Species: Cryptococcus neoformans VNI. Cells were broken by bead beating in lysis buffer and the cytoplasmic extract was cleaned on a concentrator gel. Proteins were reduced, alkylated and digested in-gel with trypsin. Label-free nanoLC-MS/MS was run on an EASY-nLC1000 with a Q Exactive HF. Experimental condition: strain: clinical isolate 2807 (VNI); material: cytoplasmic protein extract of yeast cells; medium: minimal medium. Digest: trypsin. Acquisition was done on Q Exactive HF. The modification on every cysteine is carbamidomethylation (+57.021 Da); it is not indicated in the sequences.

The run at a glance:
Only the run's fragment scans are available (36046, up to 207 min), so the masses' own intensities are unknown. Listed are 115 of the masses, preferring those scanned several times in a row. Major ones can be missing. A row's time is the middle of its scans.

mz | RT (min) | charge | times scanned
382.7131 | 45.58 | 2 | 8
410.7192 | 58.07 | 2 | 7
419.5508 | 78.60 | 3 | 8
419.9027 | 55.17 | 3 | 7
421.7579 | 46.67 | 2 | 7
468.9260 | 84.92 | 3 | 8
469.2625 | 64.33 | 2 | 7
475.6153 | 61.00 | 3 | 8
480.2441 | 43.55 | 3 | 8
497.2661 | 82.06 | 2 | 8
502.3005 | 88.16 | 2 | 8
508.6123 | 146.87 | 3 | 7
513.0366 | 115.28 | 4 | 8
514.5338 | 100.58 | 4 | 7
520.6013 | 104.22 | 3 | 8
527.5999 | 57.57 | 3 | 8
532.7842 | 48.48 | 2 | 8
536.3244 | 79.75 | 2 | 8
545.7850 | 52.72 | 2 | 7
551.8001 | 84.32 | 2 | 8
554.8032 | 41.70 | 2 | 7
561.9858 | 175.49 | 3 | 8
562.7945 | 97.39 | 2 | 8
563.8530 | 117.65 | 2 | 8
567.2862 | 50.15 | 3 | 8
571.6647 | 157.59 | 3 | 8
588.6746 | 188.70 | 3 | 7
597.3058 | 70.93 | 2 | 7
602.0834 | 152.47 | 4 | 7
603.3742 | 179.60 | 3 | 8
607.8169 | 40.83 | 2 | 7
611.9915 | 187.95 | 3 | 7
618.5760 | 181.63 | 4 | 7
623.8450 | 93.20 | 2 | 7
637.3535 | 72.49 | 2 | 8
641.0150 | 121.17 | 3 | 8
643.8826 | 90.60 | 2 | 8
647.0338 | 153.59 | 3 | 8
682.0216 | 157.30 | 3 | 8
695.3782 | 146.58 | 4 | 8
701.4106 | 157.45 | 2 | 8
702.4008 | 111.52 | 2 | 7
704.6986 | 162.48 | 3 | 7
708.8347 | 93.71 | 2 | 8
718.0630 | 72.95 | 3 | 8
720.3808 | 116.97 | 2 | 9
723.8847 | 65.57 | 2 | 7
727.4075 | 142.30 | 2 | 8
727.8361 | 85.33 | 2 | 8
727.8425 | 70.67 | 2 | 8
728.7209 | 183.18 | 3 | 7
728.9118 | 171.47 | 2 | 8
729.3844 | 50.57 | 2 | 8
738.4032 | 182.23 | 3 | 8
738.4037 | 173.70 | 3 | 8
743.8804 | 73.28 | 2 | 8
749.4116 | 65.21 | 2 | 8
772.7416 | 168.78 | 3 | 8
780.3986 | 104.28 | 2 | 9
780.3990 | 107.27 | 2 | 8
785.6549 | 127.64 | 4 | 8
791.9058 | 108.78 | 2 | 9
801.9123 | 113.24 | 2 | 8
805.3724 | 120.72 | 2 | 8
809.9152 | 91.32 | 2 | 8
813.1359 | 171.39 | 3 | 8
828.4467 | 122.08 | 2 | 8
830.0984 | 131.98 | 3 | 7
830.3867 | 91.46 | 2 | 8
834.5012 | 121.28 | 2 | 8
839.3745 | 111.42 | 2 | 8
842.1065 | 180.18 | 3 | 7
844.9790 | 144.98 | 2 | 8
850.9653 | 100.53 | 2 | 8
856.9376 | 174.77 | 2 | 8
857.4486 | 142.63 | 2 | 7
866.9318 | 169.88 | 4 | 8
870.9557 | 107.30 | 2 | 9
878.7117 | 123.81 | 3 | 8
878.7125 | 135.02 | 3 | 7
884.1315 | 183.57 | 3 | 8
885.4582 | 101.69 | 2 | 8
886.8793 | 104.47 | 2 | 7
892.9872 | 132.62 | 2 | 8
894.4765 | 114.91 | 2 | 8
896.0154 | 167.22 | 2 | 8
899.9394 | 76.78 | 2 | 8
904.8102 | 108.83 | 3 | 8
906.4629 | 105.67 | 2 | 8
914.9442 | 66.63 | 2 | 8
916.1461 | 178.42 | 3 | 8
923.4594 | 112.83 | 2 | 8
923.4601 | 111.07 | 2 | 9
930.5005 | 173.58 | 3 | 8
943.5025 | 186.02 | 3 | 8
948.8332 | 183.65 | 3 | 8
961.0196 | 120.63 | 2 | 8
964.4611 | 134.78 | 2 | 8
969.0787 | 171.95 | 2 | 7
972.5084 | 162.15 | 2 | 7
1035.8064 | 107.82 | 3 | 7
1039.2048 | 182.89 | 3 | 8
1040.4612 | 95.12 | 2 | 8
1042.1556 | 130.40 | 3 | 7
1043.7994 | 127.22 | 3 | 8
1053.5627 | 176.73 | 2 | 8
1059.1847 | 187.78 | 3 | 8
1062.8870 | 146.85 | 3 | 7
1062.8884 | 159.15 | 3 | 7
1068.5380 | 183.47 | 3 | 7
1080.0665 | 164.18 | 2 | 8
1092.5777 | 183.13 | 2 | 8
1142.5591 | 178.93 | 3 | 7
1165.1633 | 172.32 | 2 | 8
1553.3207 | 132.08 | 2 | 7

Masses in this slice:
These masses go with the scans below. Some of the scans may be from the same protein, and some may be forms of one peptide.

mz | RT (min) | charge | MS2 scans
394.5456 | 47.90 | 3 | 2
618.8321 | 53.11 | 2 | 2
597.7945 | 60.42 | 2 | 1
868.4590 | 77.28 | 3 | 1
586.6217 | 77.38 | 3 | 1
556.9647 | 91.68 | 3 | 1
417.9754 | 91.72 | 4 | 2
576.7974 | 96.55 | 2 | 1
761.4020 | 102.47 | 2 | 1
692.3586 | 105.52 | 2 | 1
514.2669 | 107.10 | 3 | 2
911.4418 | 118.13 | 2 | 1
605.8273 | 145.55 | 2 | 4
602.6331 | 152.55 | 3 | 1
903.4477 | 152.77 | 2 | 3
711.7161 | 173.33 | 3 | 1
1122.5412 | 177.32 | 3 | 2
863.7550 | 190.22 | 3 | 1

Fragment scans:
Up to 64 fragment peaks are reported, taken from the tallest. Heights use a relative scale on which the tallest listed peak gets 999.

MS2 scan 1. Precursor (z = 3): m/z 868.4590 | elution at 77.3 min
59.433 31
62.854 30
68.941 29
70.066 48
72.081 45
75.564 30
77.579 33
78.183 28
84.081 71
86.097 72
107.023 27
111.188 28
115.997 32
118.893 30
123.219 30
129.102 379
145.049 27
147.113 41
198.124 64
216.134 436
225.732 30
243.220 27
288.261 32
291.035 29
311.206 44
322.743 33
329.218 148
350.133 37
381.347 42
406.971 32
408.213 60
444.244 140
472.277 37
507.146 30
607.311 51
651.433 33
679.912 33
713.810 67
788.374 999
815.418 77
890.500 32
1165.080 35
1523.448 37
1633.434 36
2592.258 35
Assigned peaks:
- 70.066: P immonium
- 72.081: V immonium
- 84.081: K-NH3 immonium
- 86.097: L/I immonium
- 198.124: b2-H2O
- 216.134: b2
- 311.206: b3-H2O
- 329.218: b3
- 408.213: y9 2+
- 444.244: b4
- 607.311: b5
- 815.418: y9
Rank 1: SKIDYTVIRPGNLTTEPAGGAVMGR (confidence 0.60)
Protein: NAD(P)-binding domain-containing protein (CNAG_00932, J9VL37), if the peptide is right

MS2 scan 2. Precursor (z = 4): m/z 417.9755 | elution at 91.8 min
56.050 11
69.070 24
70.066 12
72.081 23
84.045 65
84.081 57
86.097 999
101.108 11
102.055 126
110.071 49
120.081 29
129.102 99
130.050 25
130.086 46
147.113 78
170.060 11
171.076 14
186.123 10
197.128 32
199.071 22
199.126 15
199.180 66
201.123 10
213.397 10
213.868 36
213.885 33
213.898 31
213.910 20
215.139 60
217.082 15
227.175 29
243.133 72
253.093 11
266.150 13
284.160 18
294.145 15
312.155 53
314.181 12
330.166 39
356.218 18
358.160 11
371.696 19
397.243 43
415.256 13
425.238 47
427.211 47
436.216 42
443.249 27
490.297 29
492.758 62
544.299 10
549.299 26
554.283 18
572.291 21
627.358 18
Assigned peaks:
- 84.045: E-H2O immonium
- 84.081: K-NH3 immonium
- 86.097: L/I immonium
- 101.108: K immonium
- 102.055: a1
- 110.071: H immonium
- 129.102: y1-H2O
- 130.086: y1-NH3
- 147.113: y1
- 186.123: int(GK)
- 199.071: b2-H2O
- 199.180: int(II-CO)
- 201.123: int(SI)
- 215.139: int(IE-CO)
- 217.082: b2
- 227.175: int(II)
- 243.133: int(IE)
- 253.093: int(DH)
- 312.155: b3-H2O
- 314.181: y6 2+
- 330.166: b3
- 356.218: int(IIE)
- 358.160: int(LED)
- 371.696: y7 2+
- 415.256: a4
- 425.238: b4-H2O
- 427.211: y8-H2O 2+
- 436.216: y8 2+
- 443.249: b4
- 490.297: y5
- 492.758: y9 2+
- 544.299: a5
- 549.299: y10 2+
- 554.283: b5-H2O
- 572.291: b5
- 627.358: y6
Rank 1: ESIIELLEDHASGKK (confidence 0.99)
Protein: Branched-chain-amino-acid transaminase (CNAG_05664, J9W4B8)

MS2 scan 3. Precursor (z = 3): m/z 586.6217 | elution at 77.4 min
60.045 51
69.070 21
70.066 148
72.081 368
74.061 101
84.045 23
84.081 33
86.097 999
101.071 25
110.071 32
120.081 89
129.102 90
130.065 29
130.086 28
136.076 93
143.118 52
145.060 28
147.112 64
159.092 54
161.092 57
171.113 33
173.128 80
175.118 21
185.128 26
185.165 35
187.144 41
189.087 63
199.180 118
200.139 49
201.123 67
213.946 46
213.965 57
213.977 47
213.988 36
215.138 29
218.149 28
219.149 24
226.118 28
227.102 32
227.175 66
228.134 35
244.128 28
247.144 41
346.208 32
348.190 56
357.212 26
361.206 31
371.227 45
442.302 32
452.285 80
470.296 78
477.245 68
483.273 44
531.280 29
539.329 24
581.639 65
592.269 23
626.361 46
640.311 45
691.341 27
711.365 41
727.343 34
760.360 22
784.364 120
Assigned peaks:
- 60.045: S immonium
- 72.081: V immonium
- 74.061: y1 2+
- 84.045: Q-NH3 immonium
- 84.081: K-NH3 immonium
- 86.097: L/I immonium
- 101.071: Q immonium
- 129.102: y1-H2O
- 130.086: y1-NH3
- 136.076: Y immonium
- 143.118: int(IG-CO)
- 145.060: int(GS)
- 147.112: y1
- 159.092: W immonium
- 161.092: a2
- 171.113: int(IG)
- 189.087: b2
- 200.139: y2-H2O
- 201.123: y2-NH3
- 218.149: y2
- 244.128: int(DK)
- 346.208: y3
- 477.245: y4
- 531.280: b5
- 640.311: y5
- 727.343: y6
- 784.364: y7
Rank 1: TSDKVWGSIGSYMQAK (confidence 0.99)
Protein: NAD(P)-binding domain-containing protein (CNAG_00932, J9VL37)

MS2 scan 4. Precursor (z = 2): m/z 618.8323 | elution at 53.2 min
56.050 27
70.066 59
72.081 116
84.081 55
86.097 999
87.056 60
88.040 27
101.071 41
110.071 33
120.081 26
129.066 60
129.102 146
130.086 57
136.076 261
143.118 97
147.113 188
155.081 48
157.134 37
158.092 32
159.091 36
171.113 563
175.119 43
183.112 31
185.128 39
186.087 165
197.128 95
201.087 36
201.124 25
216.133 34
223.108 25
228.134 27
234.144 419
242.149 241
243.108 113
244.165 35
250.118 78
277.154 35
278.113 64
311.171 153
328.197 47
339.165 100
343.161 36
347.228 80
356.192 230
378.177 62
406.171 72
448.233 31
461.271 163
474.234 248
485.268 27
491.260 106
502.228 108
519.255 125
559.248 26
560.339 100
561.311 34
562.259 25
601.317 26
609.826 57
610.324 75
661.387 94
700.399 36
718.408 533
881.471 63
Assigned peaks:
- 72.081: V immonium
- 84.081: K-NH3 immonium
- 86.097: L/I immonium
- 87.056: N immonium
- 101.071: int(GA-CO)
- 129.066: int(GA)
- 129.102: y1-H2O
- 130.086: y1-NH3
- 136.076: Y immonium
- 143.118: a2
- 147.113: y1
- 158.092: int(AN-CO)
- 171.113: b2
- 183.112: int(TV-H2O)
- 186.087: int(AN)
- 201.124: int(TV)
- 216.133: y2-H2O
- 228.134: int(NI)
- 234.144: y2
- 242.149: b3
- 243.108: int(GAN)
- 250.118: int(NY-CO)
- 278.113: int(NY)
- 328.197: a4
- 339.165: b4-NH3
- 347.228: y3
- 356.192: b4
- 406.171: int(GANY)
- 461.271: y4
- 491.260: a5
- 502.228: b5-NH3
- 519.255: b5
- 559.248: b6-NH3
- 560.339: y5
- 609.826: parent-H2O 2+
- 610.324: parent-NH3 2+
- 661.387: y6
- 700.399: y7-H2O
- 718.408: y7
- 881.471: y8
Rank 1: LGANYGTVNISK (confidence 0.99)
Protein: Branched-chain-amino-acid transaminase (CNAG_05664, J9W4B8)

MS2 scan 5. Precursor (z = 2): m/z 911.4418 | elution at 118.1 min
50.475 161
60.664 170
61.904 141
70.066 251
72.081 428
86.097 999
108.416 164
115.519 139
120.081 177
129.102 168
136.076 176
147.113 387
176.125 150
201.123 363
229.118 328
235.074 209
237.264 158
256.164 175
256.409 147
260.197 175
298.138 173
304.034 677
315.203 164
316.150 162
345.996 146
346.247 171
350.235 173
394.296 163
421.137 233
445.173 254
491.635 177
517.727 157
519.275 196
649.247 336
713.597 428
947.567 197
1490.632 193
Assigned peaks:
- 86.097: L/I immonium
- 129.102: y1-H2O
- 147.113: y1
- 201.123: a2
- 229.118: b2
- 260.197: y2
- 298.138: b3-H2O
- 316.150: b3
- 421.137: int(SM[+15.9949]GE)
- 445.173: b4-H2O
- 519.275: y5
- 649.247: b6
Rank 1: DISM[+15.9949]GEILEGLEDGSLK (confidence 0.90)
Protein: Branched-chain-amino-acid transaminase (CNAG_05664, J9W4B8)

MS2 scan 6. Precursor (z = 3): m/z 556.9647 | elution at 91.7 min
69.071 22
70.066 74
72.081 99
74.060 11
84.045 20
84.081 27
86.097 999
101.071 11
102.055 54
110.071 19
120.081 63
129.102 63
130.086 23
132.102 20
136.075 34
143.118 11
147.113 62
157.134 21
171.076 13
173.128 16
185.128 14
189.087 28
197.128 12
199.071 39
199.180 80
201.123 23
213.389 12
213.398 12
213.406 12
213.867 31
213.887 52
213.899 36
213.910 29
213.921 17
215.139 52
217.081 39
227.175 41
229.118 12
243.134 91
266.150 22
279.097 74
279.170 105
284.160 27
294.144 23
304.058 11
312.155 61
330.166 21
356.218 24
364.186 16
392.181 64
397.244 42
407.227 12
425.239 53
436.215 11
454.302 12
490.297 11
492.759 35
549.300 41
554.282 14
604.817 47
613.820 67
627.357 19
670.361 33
The same neutral mass as scan 2, in a different charge state and at about the same time. Recurring here: that scan's b2, b3, y1, y5, y6, y8 2+, y9 2+ and y10 2+.
Assigned peaks:
- 74.060: y1 2+
- 84.045: E-H2O immonium
- 84.081: K-NH3 immonium
- 86.097: L/I immonium
- 102.055: a1
- 110.071: H immonium
- 129.102: y1-H2O
- 130.086: y1-NH3
- 147.113: y1
- 173.128: int(SI-CO)
- 189.087: a2
- 199.071: b2-H2O
- 199.180: int(II-CO)
- 201.123: int(SI)
- 215.139: int(IE-CO)
- 217.081: b2
- 227.175: int(II)
- 243.134: int(IE)
- 312.155: b3-H2O
- 330.166: b3
- 356.218: int(IIE)
- 425.239: b4-H2O
- 436.215: y8 2+
- 490.297: y5
- 492.759: y9 2+
- 549.300: y10 2+
- 554.282: b5-H2O
- 604.817: y11-H2O 2+
- 613.820: y11 2+
- 627.357: y6
- 670.361: y12 2+
Rank 1: ESIIELLEDHASGKK (confidence 0.99)
Protein: Branched-chain-amino-acid transaminase (CNAG_05664, J9W4B8)

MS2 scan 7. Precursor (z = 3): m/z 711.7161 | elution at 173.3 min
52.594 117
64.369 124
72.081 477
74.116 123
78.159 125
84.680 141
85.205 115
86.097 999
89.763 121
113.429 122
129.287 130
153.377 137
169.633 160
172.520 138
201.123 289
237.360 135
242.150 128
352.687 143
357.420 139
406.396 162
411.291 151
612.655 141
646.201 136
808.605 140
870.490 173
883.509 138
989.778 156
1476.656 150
Assigned peaks: -
Rank 1: unidentified

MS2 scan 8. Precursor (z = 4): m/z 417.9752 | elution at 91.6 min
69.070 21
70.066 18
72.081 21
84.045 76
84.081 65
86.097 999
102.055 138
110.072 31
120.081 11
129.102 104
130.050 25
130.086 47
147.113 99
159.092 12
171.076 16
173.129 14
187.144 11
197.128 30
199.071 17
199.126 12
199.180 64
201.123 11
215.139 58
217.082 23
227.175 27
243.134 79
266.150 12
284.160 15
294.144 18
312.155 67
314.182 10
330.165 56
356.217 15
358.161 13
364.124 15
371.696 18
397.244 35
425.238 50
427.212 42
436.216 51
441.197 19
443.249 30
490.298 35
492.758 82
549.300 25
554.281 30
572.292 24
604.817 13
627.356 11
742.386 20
The same neutral mass as scan 6, at another charge and at about the same time. Shared peaks include that scan's b2, b3, y1, y5, y6, y8 2+, y9 2+ and y10 2+.
Assigned peaks:
- 84.045: E-H2O immonium
- 84.081: K-NH3 immonium
- 86.097: L/I immonium
- 102.055: a1
- 110.072: H immonium
- 129.102: y1-H2O
- 130.086: y1-NH3
- 147.113: y1
- 173.129: int(SI-CO)
- 199.071: b2-H2O
- 199.180: int(II-CO)
- 201.123: int(SI)
- 215.139: int(IE-CO)
- 217.082: b2
- 227.175: int(II)
- 243.134: int(IE)
- 312.155: b3-H2O
- 314.182: y6 2+
- 330.165: b3
- 356.217: int(IIE)
- 358.161: int(LED)
- 371.696: y7 2+
- 425.238: b4-H2O
- 427.212: y8-H2O 2+
- 436.216: y8 2+
- 443.249: b4
- 490.298: y5
- 492.758: y9 2+
- 549.300: y10 2+
- 554.281: b5-H2O
- 572.292: b5
- 604.817: y11-H2O 2+
- 627.356: y6
- 742.386: y7
Rank 1: ESIIELLEDHASGKK (confidence 0.99)
Protein: Branched-chain-amino-acid transaminase (CNAG_05664, J9W4B8)

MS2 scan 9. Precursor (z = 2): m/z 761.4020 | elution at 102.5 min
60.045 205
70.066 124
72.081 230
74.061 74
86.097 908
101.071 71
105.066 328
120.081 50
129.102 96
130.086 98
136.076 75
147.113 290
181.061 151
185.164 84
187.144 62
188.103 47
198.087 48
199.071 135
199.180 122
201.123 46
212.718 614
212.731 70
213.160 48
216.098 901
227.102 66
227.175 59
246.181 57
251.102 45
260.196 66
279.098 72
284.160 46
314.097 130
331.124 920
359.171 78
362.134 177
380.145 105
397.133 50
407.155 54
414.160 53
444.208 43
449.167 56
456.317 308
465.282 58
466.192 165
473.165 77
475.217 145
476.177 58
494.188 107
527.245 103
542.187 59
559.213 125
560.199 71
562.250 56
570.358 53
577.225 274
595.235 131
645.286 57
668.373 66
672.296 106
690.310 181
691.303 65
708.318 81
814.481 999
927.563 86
Assigned peaks:
- 60.045: a1
- 70.066: P immonium
- 72.081: V immonium
- 74.061: T immonium
- 86.097: L/I immonium
- 101.071: Q immonium
- 120.081: F immonium
- 129.102: y1-H2O
- 130.086: y1-NH3
- 136.076: Y immonium
- 147.113: y1
- 185.164: int(LV-CO)
- 188.103: a2
- 198.087: b2-H2O
- 199.071: b2-NH3
- 213.160: int(LV)
- 216.098: b2
- 246.181: y2
- 251.102: int(DY-CO)
- 279.098: int(DY)
- 314.097: b3-NH3
- 331.124: b3
- 359.171: int(PFN)
- 362.134: int(DYT-H2O)
- 380.145: int(DYT)
- 407.155: int(QDY)
- 456.317: y4
- 466.192: a4
- 476.177: b4-H2O
- 494.188: b4
- 570.358: y5
- 577.225: b5-H2O
- 595.235: b5
- 668.373: int(PFNPLV)
- 690.310: b6-H2O
- 708.318: b6
- 814.481: y7
- 927.563: y8
Rank 1: SQDYTIPFNPLVK (confidence 0.99)
Protein: Branched-chain-amino-acid transaminase (CNAG_05664, J9W4B8)

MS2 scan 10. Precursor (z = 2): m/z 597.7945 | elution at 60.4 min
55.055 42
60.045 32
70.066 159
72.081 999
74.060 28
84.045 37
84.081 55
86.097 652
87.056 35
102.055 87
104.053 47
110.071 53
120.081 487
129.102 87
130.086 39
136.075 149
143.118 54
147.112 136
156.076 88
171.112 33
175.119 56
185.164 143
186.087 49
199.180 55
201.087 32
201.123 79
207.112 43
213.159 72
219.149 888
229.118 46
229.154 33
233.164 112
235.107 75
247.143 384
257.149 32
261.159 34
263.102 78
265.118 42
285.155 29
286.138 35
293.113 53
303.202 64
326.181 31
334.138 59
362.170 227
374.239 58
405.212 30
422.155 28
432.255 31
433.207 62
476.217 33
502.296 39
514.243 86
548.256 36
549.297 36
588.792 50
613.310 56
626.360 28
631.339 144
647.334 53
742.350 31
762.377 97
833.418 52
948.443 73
Assigned peaks:
- 72.081: V immonium
- 84.045: E-H2O immonium
- 84.081: K-NH3 immonium
- 102.055: E immonium
- 104.053: M immonium
- 120.081: F immonium
- 129.102: y1-H2O
- 130.086: y1-NH3
- 147.112: y1
- 219.149: a2
- 229.154: y2-NH3
- 235.107: int(FD-CO)
- 247.143: b2
- 263.102: int(FD)
- 303.202: y3
- 334.138: int(FDA)
- 362.170: b3
- 374.239: y4
- 405.212: a4
- 433.207: b4
- 502.296: y5
- 548.256: y10 2+
- 588.792: parent-H2O 2+
- 631.339: y6
- 762.377: y7
- 833.418: y8
- 948.443: y9
Rank 1: VFDAMEQAGVK (confidence 0.99)
Protein: NAD(P)-binding domain-containing protein (CNAG_00932, J9VL37)

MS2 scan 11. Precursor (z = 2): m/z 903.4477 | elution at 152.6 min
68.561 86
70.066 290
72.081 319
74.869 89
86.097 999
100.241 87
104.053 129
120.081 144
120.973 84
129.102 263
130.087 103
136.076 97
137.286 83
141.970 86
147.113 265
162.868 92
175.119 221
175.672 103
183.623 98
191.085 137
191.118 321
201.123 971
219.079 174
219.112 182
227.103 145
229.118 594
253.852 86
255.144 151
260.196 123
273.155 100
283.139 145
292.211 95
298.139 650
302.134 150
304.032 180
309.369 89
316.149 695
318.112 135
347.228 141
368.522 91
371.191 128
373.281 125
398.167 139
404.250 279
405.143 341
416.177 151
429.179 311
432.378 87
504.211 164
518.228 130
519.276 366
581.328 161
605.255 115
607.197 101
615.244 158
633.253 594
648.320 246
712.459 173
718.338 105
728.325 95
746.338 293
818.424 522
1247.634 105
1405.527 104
Relative to scan 5, the neutral mass is about 15.99 Da lighter. The peaks in common include scan 5's b2, b3, y1, y2 and y5. Shifted by that mass: that scan's b6 to 633.253.
Assigned peaks:
- 86.097: L/I immonium
- 104.053: M immonium
- 129.102: y1-H2O
- 130.087: y1-NH3
- 147.113: y1
- 191.085: int(SM-CO)
- 201.123: a2
- 219.079: int(SM)
- 229.118: b2
- 260.196: y2
- 298.139: b3-H2O
- 316.149: b3
- 318.112: int(MGE)
- 347.228: y3
- 404.250: y4
- 405.143: int(SMGE)
- 429.179: b4-H2O
- 504.211: b5
- 519.276: y5
- 605.255: a6
- 615.244: b6-H2O
- 633.253: b6
- 648.320: y6
- 718.338: a7
- 728.325: b7-H2O
- 746.338: b7
- 818.424: y8
Rank 1: DISMGEILEGLEDGSLK (confidence 0.99)
Protein: Branched-chain-amino-acid transaminase (CNAG_05664, J9W4B8)

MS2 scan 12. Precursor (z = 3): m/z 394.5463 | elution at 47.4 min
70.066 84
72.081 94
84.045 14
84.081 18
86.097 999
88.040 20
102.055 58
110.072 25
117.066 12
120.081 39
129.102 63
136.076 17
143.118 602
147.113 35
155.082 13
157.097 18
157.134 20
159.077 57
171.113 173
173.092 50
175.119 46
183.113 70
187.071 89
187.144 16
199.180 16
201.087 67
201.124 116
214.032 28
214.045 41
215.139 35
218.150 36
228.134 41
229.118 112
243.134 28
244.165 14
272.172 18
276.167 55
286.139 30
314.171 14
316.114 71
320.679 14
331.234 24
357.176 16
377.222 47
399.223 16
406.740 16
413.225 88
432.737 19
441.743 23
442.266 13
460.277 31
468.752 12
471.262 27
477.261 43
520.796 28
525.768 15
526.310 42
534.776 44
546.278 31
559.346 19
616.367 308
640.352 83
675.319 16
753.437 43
Assigned peaks:
- 84.045: E-H2O immonium
- 86.097: L/I immonium
- 88.040: D immonium
- 102.055: E immonium
- 110.072: H immonium
- 159.077: int(DA-CO)
- 173.092: int(AE-CO)
- 175.119: y1
- 187.071: int(DA)
- 201.087: int(AE)
- 201.124: a2
- 215.139: int(EL-CO)
- 228.134: int(LN)
- 229.118: b2
- 243.134: int(EL)
- 276.167: y2
- 314.171: int(AEL)
- 316.114: int(DAE)
- 320.679: y5 2+
- 357.176: int(ELN)
- 377.222: y6 2+
- 413.225: y3
- 432.737: y7-H2O 2+
- 441.743: y7 2+
- 468.752: y8-NH3 2+
- 477.261: y8 2+
- 525.768: y9-H2O 2+
- 526.310: y4
- 534.776: y9 2+
- 640.352: y5
- 753.437: y6
Rank 1: LDAELNLHTR (confidence 0.99)
Protein: NAD(P)-binding domain-containing protein (CNAG_00932, J9VL37)

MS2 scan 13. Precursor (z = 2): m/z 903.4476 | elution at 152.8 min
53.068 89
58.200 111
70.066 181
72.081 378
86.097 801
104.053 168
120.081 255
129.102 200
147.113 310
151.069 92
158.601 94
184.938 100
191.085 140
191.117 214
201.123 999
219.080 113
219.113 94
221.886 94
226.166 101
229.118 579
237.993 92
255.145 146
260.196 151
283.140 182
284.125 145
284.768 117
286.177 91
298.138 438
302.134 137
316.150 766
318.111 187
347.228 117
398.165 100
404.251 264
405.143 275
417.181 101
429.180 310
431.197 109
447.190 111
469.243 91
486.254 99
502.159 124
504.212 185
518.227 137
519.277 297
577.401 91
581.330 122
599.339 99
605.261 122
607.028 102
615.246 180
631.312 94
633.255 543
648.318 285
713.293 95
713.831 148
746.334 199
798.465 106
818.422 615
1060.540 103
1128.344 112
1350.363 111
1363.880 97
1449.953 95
Same precursor as scan 11 and at about the same time. Recurring here: scan 11's b7, y1, y2, y3, y4, y5, y6 and y8.
Assigned peaks:
- 86.097: L/I immonium
- 104.053: M immonium
- 129.102: y1-H2O
- 147.113: y1
- 191.085: int(SM-CO)
- 201.123: a2
- 219.080: int(SM)
- 229.118: b2
- 260.196: y2
- 298.138: b3-H2O
- 316.150: b3
- 318.111: int(MGE)
- 347.228: y3
- 404.251: y4
- 405.143: int(SMGE)
- 429.180: b4-H2O
- 431.197: int(MGEI)
- 447.190: b4
- 504.212: b5
- 519.277: y5
- 605.261: a6
- 615.246: b6-H2O
- 633.255: b6
- 648.318: y6
- 746.334: b7
- 818.422: y8
- 1060.540: y10
Rank 1: DISMGEILEGLEDGSLK (confidence 0.99)
Protein: Branched-chain-amino-acid transaminase (CNAG_05664, J9W4B8)

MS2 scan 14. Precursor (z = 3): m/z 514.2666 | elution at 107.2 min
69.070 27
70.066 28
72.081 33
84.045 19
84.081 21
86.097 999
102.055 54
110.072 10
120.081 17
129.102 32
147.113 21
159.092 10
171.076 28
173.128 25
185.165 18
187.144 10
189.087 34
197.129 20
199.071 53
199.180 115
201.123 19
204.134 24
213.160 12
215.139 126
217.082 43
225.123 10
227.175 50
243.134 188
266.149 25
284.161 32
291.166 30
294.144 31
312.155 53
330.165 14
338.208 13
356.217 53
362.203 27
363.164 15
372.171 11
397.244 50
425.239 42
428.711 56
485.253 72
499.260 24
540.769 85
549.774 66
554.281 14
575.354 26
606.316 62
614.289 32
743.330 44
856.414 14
Against scan 8, this peptide measures about 128.09 Da lighter. Shared peaks include that scan's b2, b3 and y1. Shifted by that mass, divided by the ion's charge: scan 8's y5 to 362.203 (y4 here), y6 to 499.260 (y5 here), y7 to 614.289 (y6 here), y8 2+ to 372.171 (y7 2+ here), y9 2+ to 428.711 (y8 2+ here).
Assigned peaks:
- 84.045: E-H2O immonium
- 84.081: K-NH3 immonium
- 86.097: L/I immonium
- 102.055: a1
- 110.072: H immonium
- 129.102: y1-H2O
- 147.113: y1
- 173.128: int(SI-CO)
- 189.087: a2
- 199.071: b2-H2O
- 199.180: int(II-CO)
- 201.123: int(SI)
- 204.134: y2
- 215.139: int(IE-CO)
- 217.082: b2
- 225.123: int(IE-H2O)
- 227.175: int(II)
- 243.134: int(IE)
- 291.166: y3
- 312.155: b3-H2O
- 330.165: b3
- 338.208: int(IIE-H2O)
- 356.217: int(IIE)
- 362.203: y4
- 363.164: y7-H2O 2+
- 372.171: y7 2+
- 425.239: b4-H2O
- 428.711: y8 2+
- 485.253: y9 2+
- 499.260: y5
- 540.769: y10-H2O 2+
- 549.774: y10 2+
- 554.281: b5-H2O
- 606.316: y11 2+
- 614.289: y6
- 743.330: y7
- 856.414: y8
Rank 1: ESIIELLEDHASGK (confidence 0.99)
Protein: Branched-chain-amino-acid transaminase (CNAG_05664, J9W4B8)

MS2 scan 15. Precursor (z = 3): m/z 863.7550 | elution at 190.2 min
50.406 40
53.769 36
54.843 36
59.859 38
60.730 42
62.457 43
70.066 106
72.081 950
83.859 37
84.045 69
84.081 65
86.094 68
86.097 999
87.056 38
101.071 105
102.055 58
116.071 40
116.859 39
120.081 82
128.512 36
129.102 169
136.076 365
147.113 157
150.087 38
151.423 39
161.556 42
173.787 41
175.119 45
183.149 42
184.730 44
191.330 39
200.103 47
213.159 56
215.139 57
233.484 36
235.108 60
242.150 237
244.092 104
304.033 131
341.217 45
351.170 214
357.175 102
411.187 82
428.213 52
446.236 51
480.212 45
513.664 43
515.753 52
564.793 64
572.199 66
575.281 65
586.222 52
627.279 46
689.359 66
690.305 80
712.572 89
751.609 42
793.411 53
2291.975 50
Assigned peaks:
- 70.066: P immonium
- 72.081: V immonium
- 84.045: E-H2O immonium
- 84.081: K-NH3 immonium
- 86.097: L/I immonium
- 101.071: a1
- 102.055: E immonium
- 120.081: F immonium
- 129.102: y1-H2O
- 136.076: Y immonium
- 147.113: y1
- 213.159: int(VL)
- 235.108: int(YA)
- 242.150: int(LQ)
- 244.092: b2
- 341.217: int(VLQ)
- 351.170: y3
- 357.175: b3
- 411.187: b4-NH3
- 428.213: b4
- 480.212: y4
- 575.281: b5
- 627.279: y5
- 690.305: b6
Rank 1: QDLAFDPLAGVLQYAVTCFEGM[+15.9949]K (confidence 0.90)
Protein: Branched-chain-amino-acid transaminase (CNAG_05664, J9W4B8)

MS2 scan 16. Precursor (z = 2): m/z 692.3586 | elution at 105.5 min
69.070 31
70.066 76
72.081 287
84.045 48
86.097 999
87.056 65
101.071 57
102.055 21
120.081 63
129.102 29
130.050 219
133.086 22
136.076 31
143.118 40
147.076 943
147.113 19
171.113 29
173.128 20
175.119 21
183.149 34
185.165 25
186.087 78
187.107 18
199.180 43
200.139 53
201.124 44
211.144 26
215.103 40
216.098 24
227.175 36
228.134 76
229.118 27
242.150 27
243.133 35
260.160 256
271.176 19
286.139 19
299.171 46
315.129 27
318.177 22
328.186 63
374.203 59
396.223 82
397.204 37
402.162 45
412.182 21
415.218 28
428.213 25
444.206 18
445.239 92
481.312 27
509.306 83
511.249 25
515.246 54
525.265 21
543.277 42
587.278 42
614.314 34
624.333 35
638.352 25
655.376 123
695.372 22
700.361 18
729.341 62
Assigned peaks: -
Rank 1: unknown

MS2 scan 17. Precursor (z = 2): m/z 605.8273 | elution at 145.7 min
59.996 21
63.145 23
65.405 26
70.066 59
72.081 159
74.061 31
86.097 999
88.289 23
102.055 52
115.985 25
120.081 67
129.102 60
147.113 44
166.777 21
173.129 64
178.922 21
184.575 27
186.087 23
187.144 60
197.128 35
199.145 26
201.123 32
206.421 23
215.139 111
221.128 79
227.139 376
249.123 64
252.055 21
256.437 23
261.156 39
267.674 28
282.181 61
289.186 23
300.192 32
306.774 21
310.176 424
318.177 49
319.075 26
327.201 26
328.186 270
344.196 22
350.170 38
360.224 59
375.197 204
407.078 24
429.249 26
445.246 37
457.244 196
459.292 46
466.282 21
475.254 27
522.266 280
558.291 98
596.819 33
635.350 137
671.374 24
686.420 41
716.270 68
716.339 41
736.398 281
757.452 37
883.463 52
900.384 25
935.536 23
Assigned peaks:
- 74.061: T immonium
- 86.097: L/I immonium
- 120.081: F immonium
- 129.102: y1-H2O
- 147.113: y1
- 187.144: int(LT-CO)
- 197.128: int(LT-H2O)
- 199.145: a2
- 215.139: int(LT)
- 221.128: int(TF-CO)
- 227.139: b2
- 249.123: int(TF)
- 261.156: y3
- 300.192: a3
- 310.176: b3-H2O
- 318.177: y4
- 328.186: b3
- 350.170: int(TFT)
- 375.197: y5
- 457.244: b4-H2O
- 475.254: b4
- 522.266: y6
- 558.291: b5-H2O
- 596.819: parent-H2O 2+
- 635.350: y7
- 671.374: b6-H2O
- 736.398: y8
- 883.463: y9
Rank 1: [+42.0106]-ALTFTIFGGGGK (confidence 0.99)
Protein: NAD(P)-binding domain-containing protein (CNAG_00932, J9VL37)
Likely co-fragmented peptide: GWKETEESLANLVAAAK (3+), giving y3 289.186, y4 360.224, y5 459.292, y7 686.420, y8 757.452

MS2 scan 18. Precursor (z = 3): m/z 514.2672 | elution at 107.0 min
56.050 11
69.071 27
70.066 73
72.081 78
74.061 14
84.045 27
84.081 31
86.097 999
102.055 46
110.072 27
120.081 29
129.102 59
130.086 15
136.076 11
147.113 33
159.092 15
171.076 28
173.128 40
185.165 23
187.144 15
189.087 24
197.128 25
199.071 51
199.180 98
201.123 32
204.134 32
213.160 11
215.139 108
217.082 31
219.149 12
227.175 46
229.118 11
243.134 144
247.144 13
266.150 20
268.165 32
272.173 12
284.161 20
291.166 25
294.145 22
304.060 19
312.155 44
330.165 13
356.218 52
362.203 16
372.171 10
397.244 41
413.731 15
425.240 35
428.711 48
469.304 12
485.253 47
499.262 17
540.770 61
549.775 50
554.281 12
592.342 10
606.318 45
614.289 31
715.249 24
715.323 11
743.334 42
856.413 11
Same precursor as scan 14 and at about the same time. Shared peaks include scan 14's y6, y7, y7 2+, y8, y8 2+, y9 2+, y10 2+ and y11 2+.
Assigned peaks:
- 74.061: y1 2+
- 84.045: E-H2O immonium
- 84.081: K-NH3 immonium
- 86.097: L/I immonium
- 102.055: a1
- 110.072: H immonium
- 129.102: y1-H2O
- 130.086: y1-NH3
- 147.113: y1
- 173.128: int(SI-CO)
- 189.087: a2
- 199.071: b2-H2O
- 199.180: int(II-CO)
- 201.123: int(SI)
- 204.134: y2
- 215.139: int(IE-CO)
- 217.082: b2
- 227.175: int(II)
- 243.134: int(IE)
- 291.166: y3
- 312.155: b3-H2O
- 330.165: b3
- 356.218: int(IIE)
- 362.203: y4
- 372.171: y7 2+
- 425.240: b4-H2O
- 428.711: y8 2+
- 469.304: int(IIEL)
- 485.253: y9 2+
- 499.262: y5
- 540.770: y10-H2O 2+
- 549.775: y10 2+
- 554.281: b5-H2O
- 606.318: y11 2+
- 614.289: y6
- 743.334: y7
- 856.413: y8
Rank 1: ESIIELLEDHASGK (confidence 0.99)
Protein: Branched-chain-amino-acid transaminase (CNAG_05664, J9W4B8)

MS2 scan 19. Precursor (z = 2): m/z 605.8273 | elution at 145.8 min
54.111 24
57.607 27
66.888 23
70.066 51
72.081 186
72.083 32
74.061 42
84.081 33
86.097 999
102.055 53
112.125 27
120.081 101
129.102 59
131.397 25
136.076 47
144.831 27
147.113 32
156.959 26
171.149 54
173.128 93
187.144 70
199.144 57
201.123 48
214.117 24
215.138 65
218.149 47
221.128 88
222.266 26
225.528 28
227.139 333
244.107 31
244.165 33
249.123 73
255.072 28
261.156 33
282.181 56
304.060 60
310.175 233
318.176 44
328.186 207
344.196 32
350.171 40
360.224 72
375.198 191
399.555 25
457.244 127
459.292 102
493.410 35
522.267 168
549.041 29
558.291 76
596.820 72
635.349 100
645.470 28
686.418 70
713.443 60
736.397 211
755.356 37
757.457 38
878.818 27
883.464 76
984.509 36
Same precursor as scan 17 and at about the same time. Recurring here: scan 17's y1, y3, y4, y5, y6, y7, y8 and y9.
Assigned peaks:
- 74.061: T immonium
- 84.081: K-NH3 immonium
- 86.097: L/I immonium
- 120.081: F immonium
- 129.102: y1-H2O
- 147.113: y1
- 187.144: int(LT-CO)
- 199.144: a2
- 215.138: int(LT)
- 221.128: int(TF-CO)
- 227.139: b2
- 249.123: int(TF)
- 261.156: y3
- 310.175: b3-H2O
- 318.176: y4
- 328.186: b3
- 350.171: int(TFT)
- 375.198: y5
- 457.244: b4-H2O
- 522.267: y6
- 558.291: b5-H2O
- 596.820: parent-H2O 2+
- 635.349: y7
- 736.397: y8
- 883.464: y9
- 984.509: y10
Rank 1: [+42.0106]-ALTFTIFGGGGK (confidence 0.99)
Protein: NAD(P)-binding domain-containing protein (CNAG_00932, J9VL37)
Likely co-fragmented peptide: GWKETEESLANLVAAAK (3+), giving y2 218.149, b2 244.107, y4 360.224, y5 459.292, y7 686.418, y8 757.457

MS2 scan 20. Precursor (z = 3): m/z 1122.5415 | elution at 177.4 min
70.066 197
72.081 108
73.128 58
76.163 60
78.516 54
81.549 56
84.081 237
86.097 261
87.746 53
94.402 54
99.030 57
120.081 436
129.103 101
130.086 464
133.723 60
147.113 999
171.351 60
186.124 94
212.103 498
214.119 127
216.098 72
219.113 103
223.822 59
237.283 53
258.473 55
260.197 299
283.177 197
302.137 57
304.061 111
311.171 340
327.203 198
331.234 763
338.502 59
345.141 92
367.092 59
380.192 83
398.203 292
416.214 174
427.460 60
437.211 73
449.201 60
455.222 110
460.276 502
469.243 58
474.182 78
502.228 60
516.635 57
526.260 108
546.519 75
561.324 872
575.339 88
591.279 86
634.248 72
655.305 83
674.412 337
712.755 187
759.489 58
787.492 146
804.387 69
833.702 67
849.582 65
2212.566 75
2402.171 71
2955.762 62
Assigned peaks: -
Rank 1: no peptide assigned

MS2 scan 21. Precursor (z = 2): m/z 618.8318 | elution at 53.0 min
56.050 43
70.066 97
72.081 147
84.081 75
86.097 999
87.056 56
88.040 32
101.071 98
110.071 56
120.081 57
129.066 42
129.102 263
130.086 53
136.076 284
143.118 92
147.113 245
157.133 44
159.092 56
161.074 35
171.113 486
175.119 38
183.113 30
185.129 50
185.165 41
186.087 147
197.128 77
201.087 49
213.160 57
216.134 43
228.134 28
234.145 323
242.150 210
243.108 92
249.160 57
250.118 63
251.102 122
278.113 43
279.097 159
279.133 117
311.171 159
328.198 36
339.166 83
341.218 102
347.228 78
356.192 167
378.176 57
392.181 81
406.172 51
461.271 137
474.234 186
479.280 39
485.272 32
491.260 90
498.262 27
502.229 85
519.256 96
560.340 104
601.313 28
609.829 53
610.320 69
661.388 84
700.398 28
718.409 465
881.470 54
Same precursor as scan 4 and at about the same time. Shared peaks include scan 4's y1, y2, y3, y4, y5, y6, y7 and y8.
Assigned peaks:
- 72.081: V immonium
- 84.081: K-NH3 immonium
- 86.097: L/I immonium
- 87.056: N immonium
- 101.071: int(GA-CO)
- 129.066: int(GA)
- 129.102: y1-H2O
- 130.086: y1-NH3
- 136.076: Y immonium
- 143.118: a2
- 147.113: y1
- 171.113: b2
- 186.087: int(AN)
- 216.134: y2-H2O
- 228.134: int(NI)
- 234.145: y2
- 242.150: b3
- 243.108: int(GAN)
- 250.118: int(NY-CO)
- 278.113: int(NY)
- 328.198: a4
- 339.166: b4-NH3
- 347.228: y3
- 356.192: b4
- 406.172: int(GANY)
- 461.271: y4
- 491.260: a5
- 498.262: y9 2+
- 502.229: b5-NH3
- 519.256: b5
- 560.340: y5
- 609.829: parent-H2O 2+
- 610.320: parent-NH3 2+
- 661.388: y6
- 700.398: y7-H2O
- 718.409: y7
- 881.470: y8
Rank 1: LGANYGTVNISK (confidence 0.99)
Protein: Branched-chain-amino-acid transaminase (CNAG_05664, J9W4B8)

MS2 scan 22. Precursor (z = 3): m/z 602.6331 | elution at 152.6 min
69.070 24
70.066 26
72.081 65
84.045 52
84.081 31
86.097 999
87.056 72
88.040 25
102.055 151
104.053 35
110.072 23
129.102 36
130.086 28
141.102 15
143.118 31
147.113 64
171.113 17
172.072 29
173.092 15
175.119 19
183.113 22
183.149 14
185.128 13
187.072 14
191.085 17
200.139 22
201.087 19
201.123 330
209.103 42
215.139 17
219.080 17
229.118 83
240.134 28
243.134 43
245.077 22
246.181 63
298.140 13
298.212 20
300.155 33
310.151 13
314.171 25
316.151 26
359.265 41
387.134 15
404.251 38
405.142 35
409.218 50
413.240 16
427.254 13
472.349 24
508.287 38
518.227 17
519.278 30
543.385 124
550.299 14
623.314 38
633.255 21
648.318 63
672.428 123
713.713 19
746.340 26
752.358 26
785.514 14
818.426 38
Same neutral mass as scan 13, at another charge and at about the same time. Shared peaks include scan 13's b3, b6, b7, y1, y4, y5, y6 and y8.
Assigned peaks:
- 84.045: E-H2O immonium
- 84.081: K-NH3 immonium
- 86.097: L/I immonium
- 88.040: a1
- 102.055: E immonium
- 104.053: M immonium
- 129.102: y1-H2O
- 130.086: y1-NH3
- 143.118: int(GL-CO)
- 147.113: y1
- 171.113: int(GL)
- 187.072: int(GE)
- 191.085: int(SM-CO)
- 201.123: a2
- 215.139: int(EI-CO)
- 219.080: int(SM)
- 229.118: b2
- 243.134: int(EI)
- 245.077: int(ED)
- 298.140: b3-H2O
- 300.155: int(GEI)
- 316.151: b3
- 404.251: y4
- 405.142: int(SMGE)
- 413.240: int(GEIL)
- 519.278: y5
- 633.255: b6
- 648.318: y6
- 746.340: b7
- 818.426: y8
Rank 1: DISMGEILEGLEDGSLK (confidence 0.99)
Protein: Branched-chain-amino-acid transaminase (CNAG_05664, J9W4B8)
Likely co-fragmented peptide: HATVVDEPIKDMLGNIEALLVK (4+), giving b2 209.103, y2 246.181, b3 310.151, y3 359.265, b4 409.218, y4 472.349, b5 508.287, y5 543.385, b6 623.314, y6 672.428, b7 752.358, y7 785.514

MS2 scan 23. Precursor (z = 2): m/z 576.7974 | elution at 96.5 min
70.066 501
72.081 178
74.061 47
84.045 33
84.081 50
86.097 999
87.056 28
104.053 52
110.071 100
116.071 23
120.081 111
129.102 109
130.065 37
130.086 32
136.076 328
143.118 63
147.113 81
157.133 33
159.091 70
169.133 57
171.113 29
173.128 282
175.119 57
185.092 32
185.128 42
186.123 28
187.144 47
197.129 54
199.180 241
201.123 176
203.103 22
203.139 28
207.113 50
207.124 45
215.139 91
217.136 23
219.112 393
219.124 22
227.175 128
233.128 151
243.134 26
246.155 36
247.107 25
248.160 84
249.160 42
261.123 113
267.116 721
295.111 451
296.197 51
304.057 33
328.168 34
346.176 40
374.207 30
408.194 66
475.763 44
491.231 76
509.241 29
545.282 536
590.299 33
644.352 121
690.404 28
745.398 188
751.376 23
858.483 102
Assigned peaks:
- 70.066: P immonium
- 72.081: V immonium
- 74.061: T immonium
- 86.097: L/I immonium
- 104.053: M immonium
- 136.076: Y immonium
- 159.091: W immonium
- 169.133: int(VP-CO)
- 173.128: int(TV-CO)
- 175.119: y1
- 187.144: int(LT-CO)
- 197.129: int(VP)
- 201.123: int(TV)
- 215.139: int(LT)
- 267.116: a2
- 295.111: b2
- 328.168: int(MLT-H2O)
- 346.176: int(MLT)
- 408.194: b3
- 491.231: b4-H2O
- 509.241: b4
- 545.282: y4
- 590.299: b5-H2O
- 644.352: y5
- 745.398: y6
- 858.483: y7
Rank 1: YMLTVPWSR (confidence 0.99)
Protein: Branched-chain-amino-acid transaminase (CNAG_05664, J9W4B8)

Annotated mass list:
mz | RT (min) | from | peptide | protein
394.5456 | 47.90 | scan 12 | LDAELNLHTR | NAD(P)-binding domain-containing protein (J9VL37)
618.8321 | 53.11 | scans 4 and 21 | LGANYGTVNISK | Branched-chain-amino-acid transaminase (J9W4B8)
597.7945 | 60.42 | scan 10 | VFDAMEQAGVK | NAD(P)-binding domain-containing protein (J9VL37)
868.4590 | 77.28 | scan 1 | SKIDYTVIRPGNLTTEPAGGAVMGR (uncertain) | NAD(P)-binding domain-containing protein (J9VL37), if the peptide is right
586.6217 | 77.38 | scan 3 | TSDKVWGSIGSYMQAK | NAD(P)-binding domain-containing protein (J9VL37)
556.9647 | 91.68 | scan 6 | ESIIELLEDHASGKK | Branched-chain-amino-acid transaminase (J9W4B8)
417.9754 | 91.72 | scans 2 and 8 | ESIIELLEDHASGKK | Branched-chain-amino-acid transaminase (J9W4B8)
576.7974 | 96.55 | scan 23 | YMLTVPWSR | Branched-chain-amino-acid transaminase (J9W4B8)
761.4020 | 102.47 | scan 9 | SQDYTIPFNPLVK | Branched-chain-amino-acid transaminase (J9W4B8)
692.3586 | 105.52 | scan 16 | not assigned | -
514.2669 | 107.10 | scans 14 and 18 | ESIIELLEDHASGK | Branched-chain-amino-acid transaminase (J9W4B8)
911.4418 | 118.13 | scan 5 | DISM[+15.9949]GEILEGLEDGSLK | Branched-chain-amino-acid transaminase (J9W4B8)
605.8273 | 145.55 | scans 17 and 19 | [+42.0106]-ALTFTIFGGGGK | NAD(P)-binding domain-containing protein (J9VL37)
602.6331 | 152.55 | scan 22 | DISMGEILEGLEDGSLK | Branched-chain-amino-acid transaminase (J9W4B8)
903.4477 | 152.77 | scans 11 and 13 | DISMGEILEGLEDGSLK | Branched-chain-amino-acid transaminase (J9W4B8)
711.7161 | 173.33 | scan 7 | not assigned | -
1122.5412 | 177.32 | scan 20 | not assigned | -
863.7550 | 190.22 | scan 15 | QDLAFDPLAGVLQYAVTCFEGM[+15.9949]K | Branched-chain-amino-acid transaminase (J9W4B8)

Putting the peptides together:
- Scans 2, 4, 5, 6, 8, 9, 11, 13, 14, 15, 18, 21, 22 and 23: 7 peptides of Branched-chain-amino-acid transaminase (CNAG_05664, J9W4B8). These scans cover residues 36-44, 57-79, 211-222, 277-291, 312-328 and 349-361 of its 389 residues.
- Scans 3, 10, 12, 17 and 19: 4 peptides of NAD(P)-binding domain-containing protein (CNAG_00932, J9VL37). These scans cover residues 2-13, 98-108 and 136-161 of its 241 residues. Scan 1 may belong here too.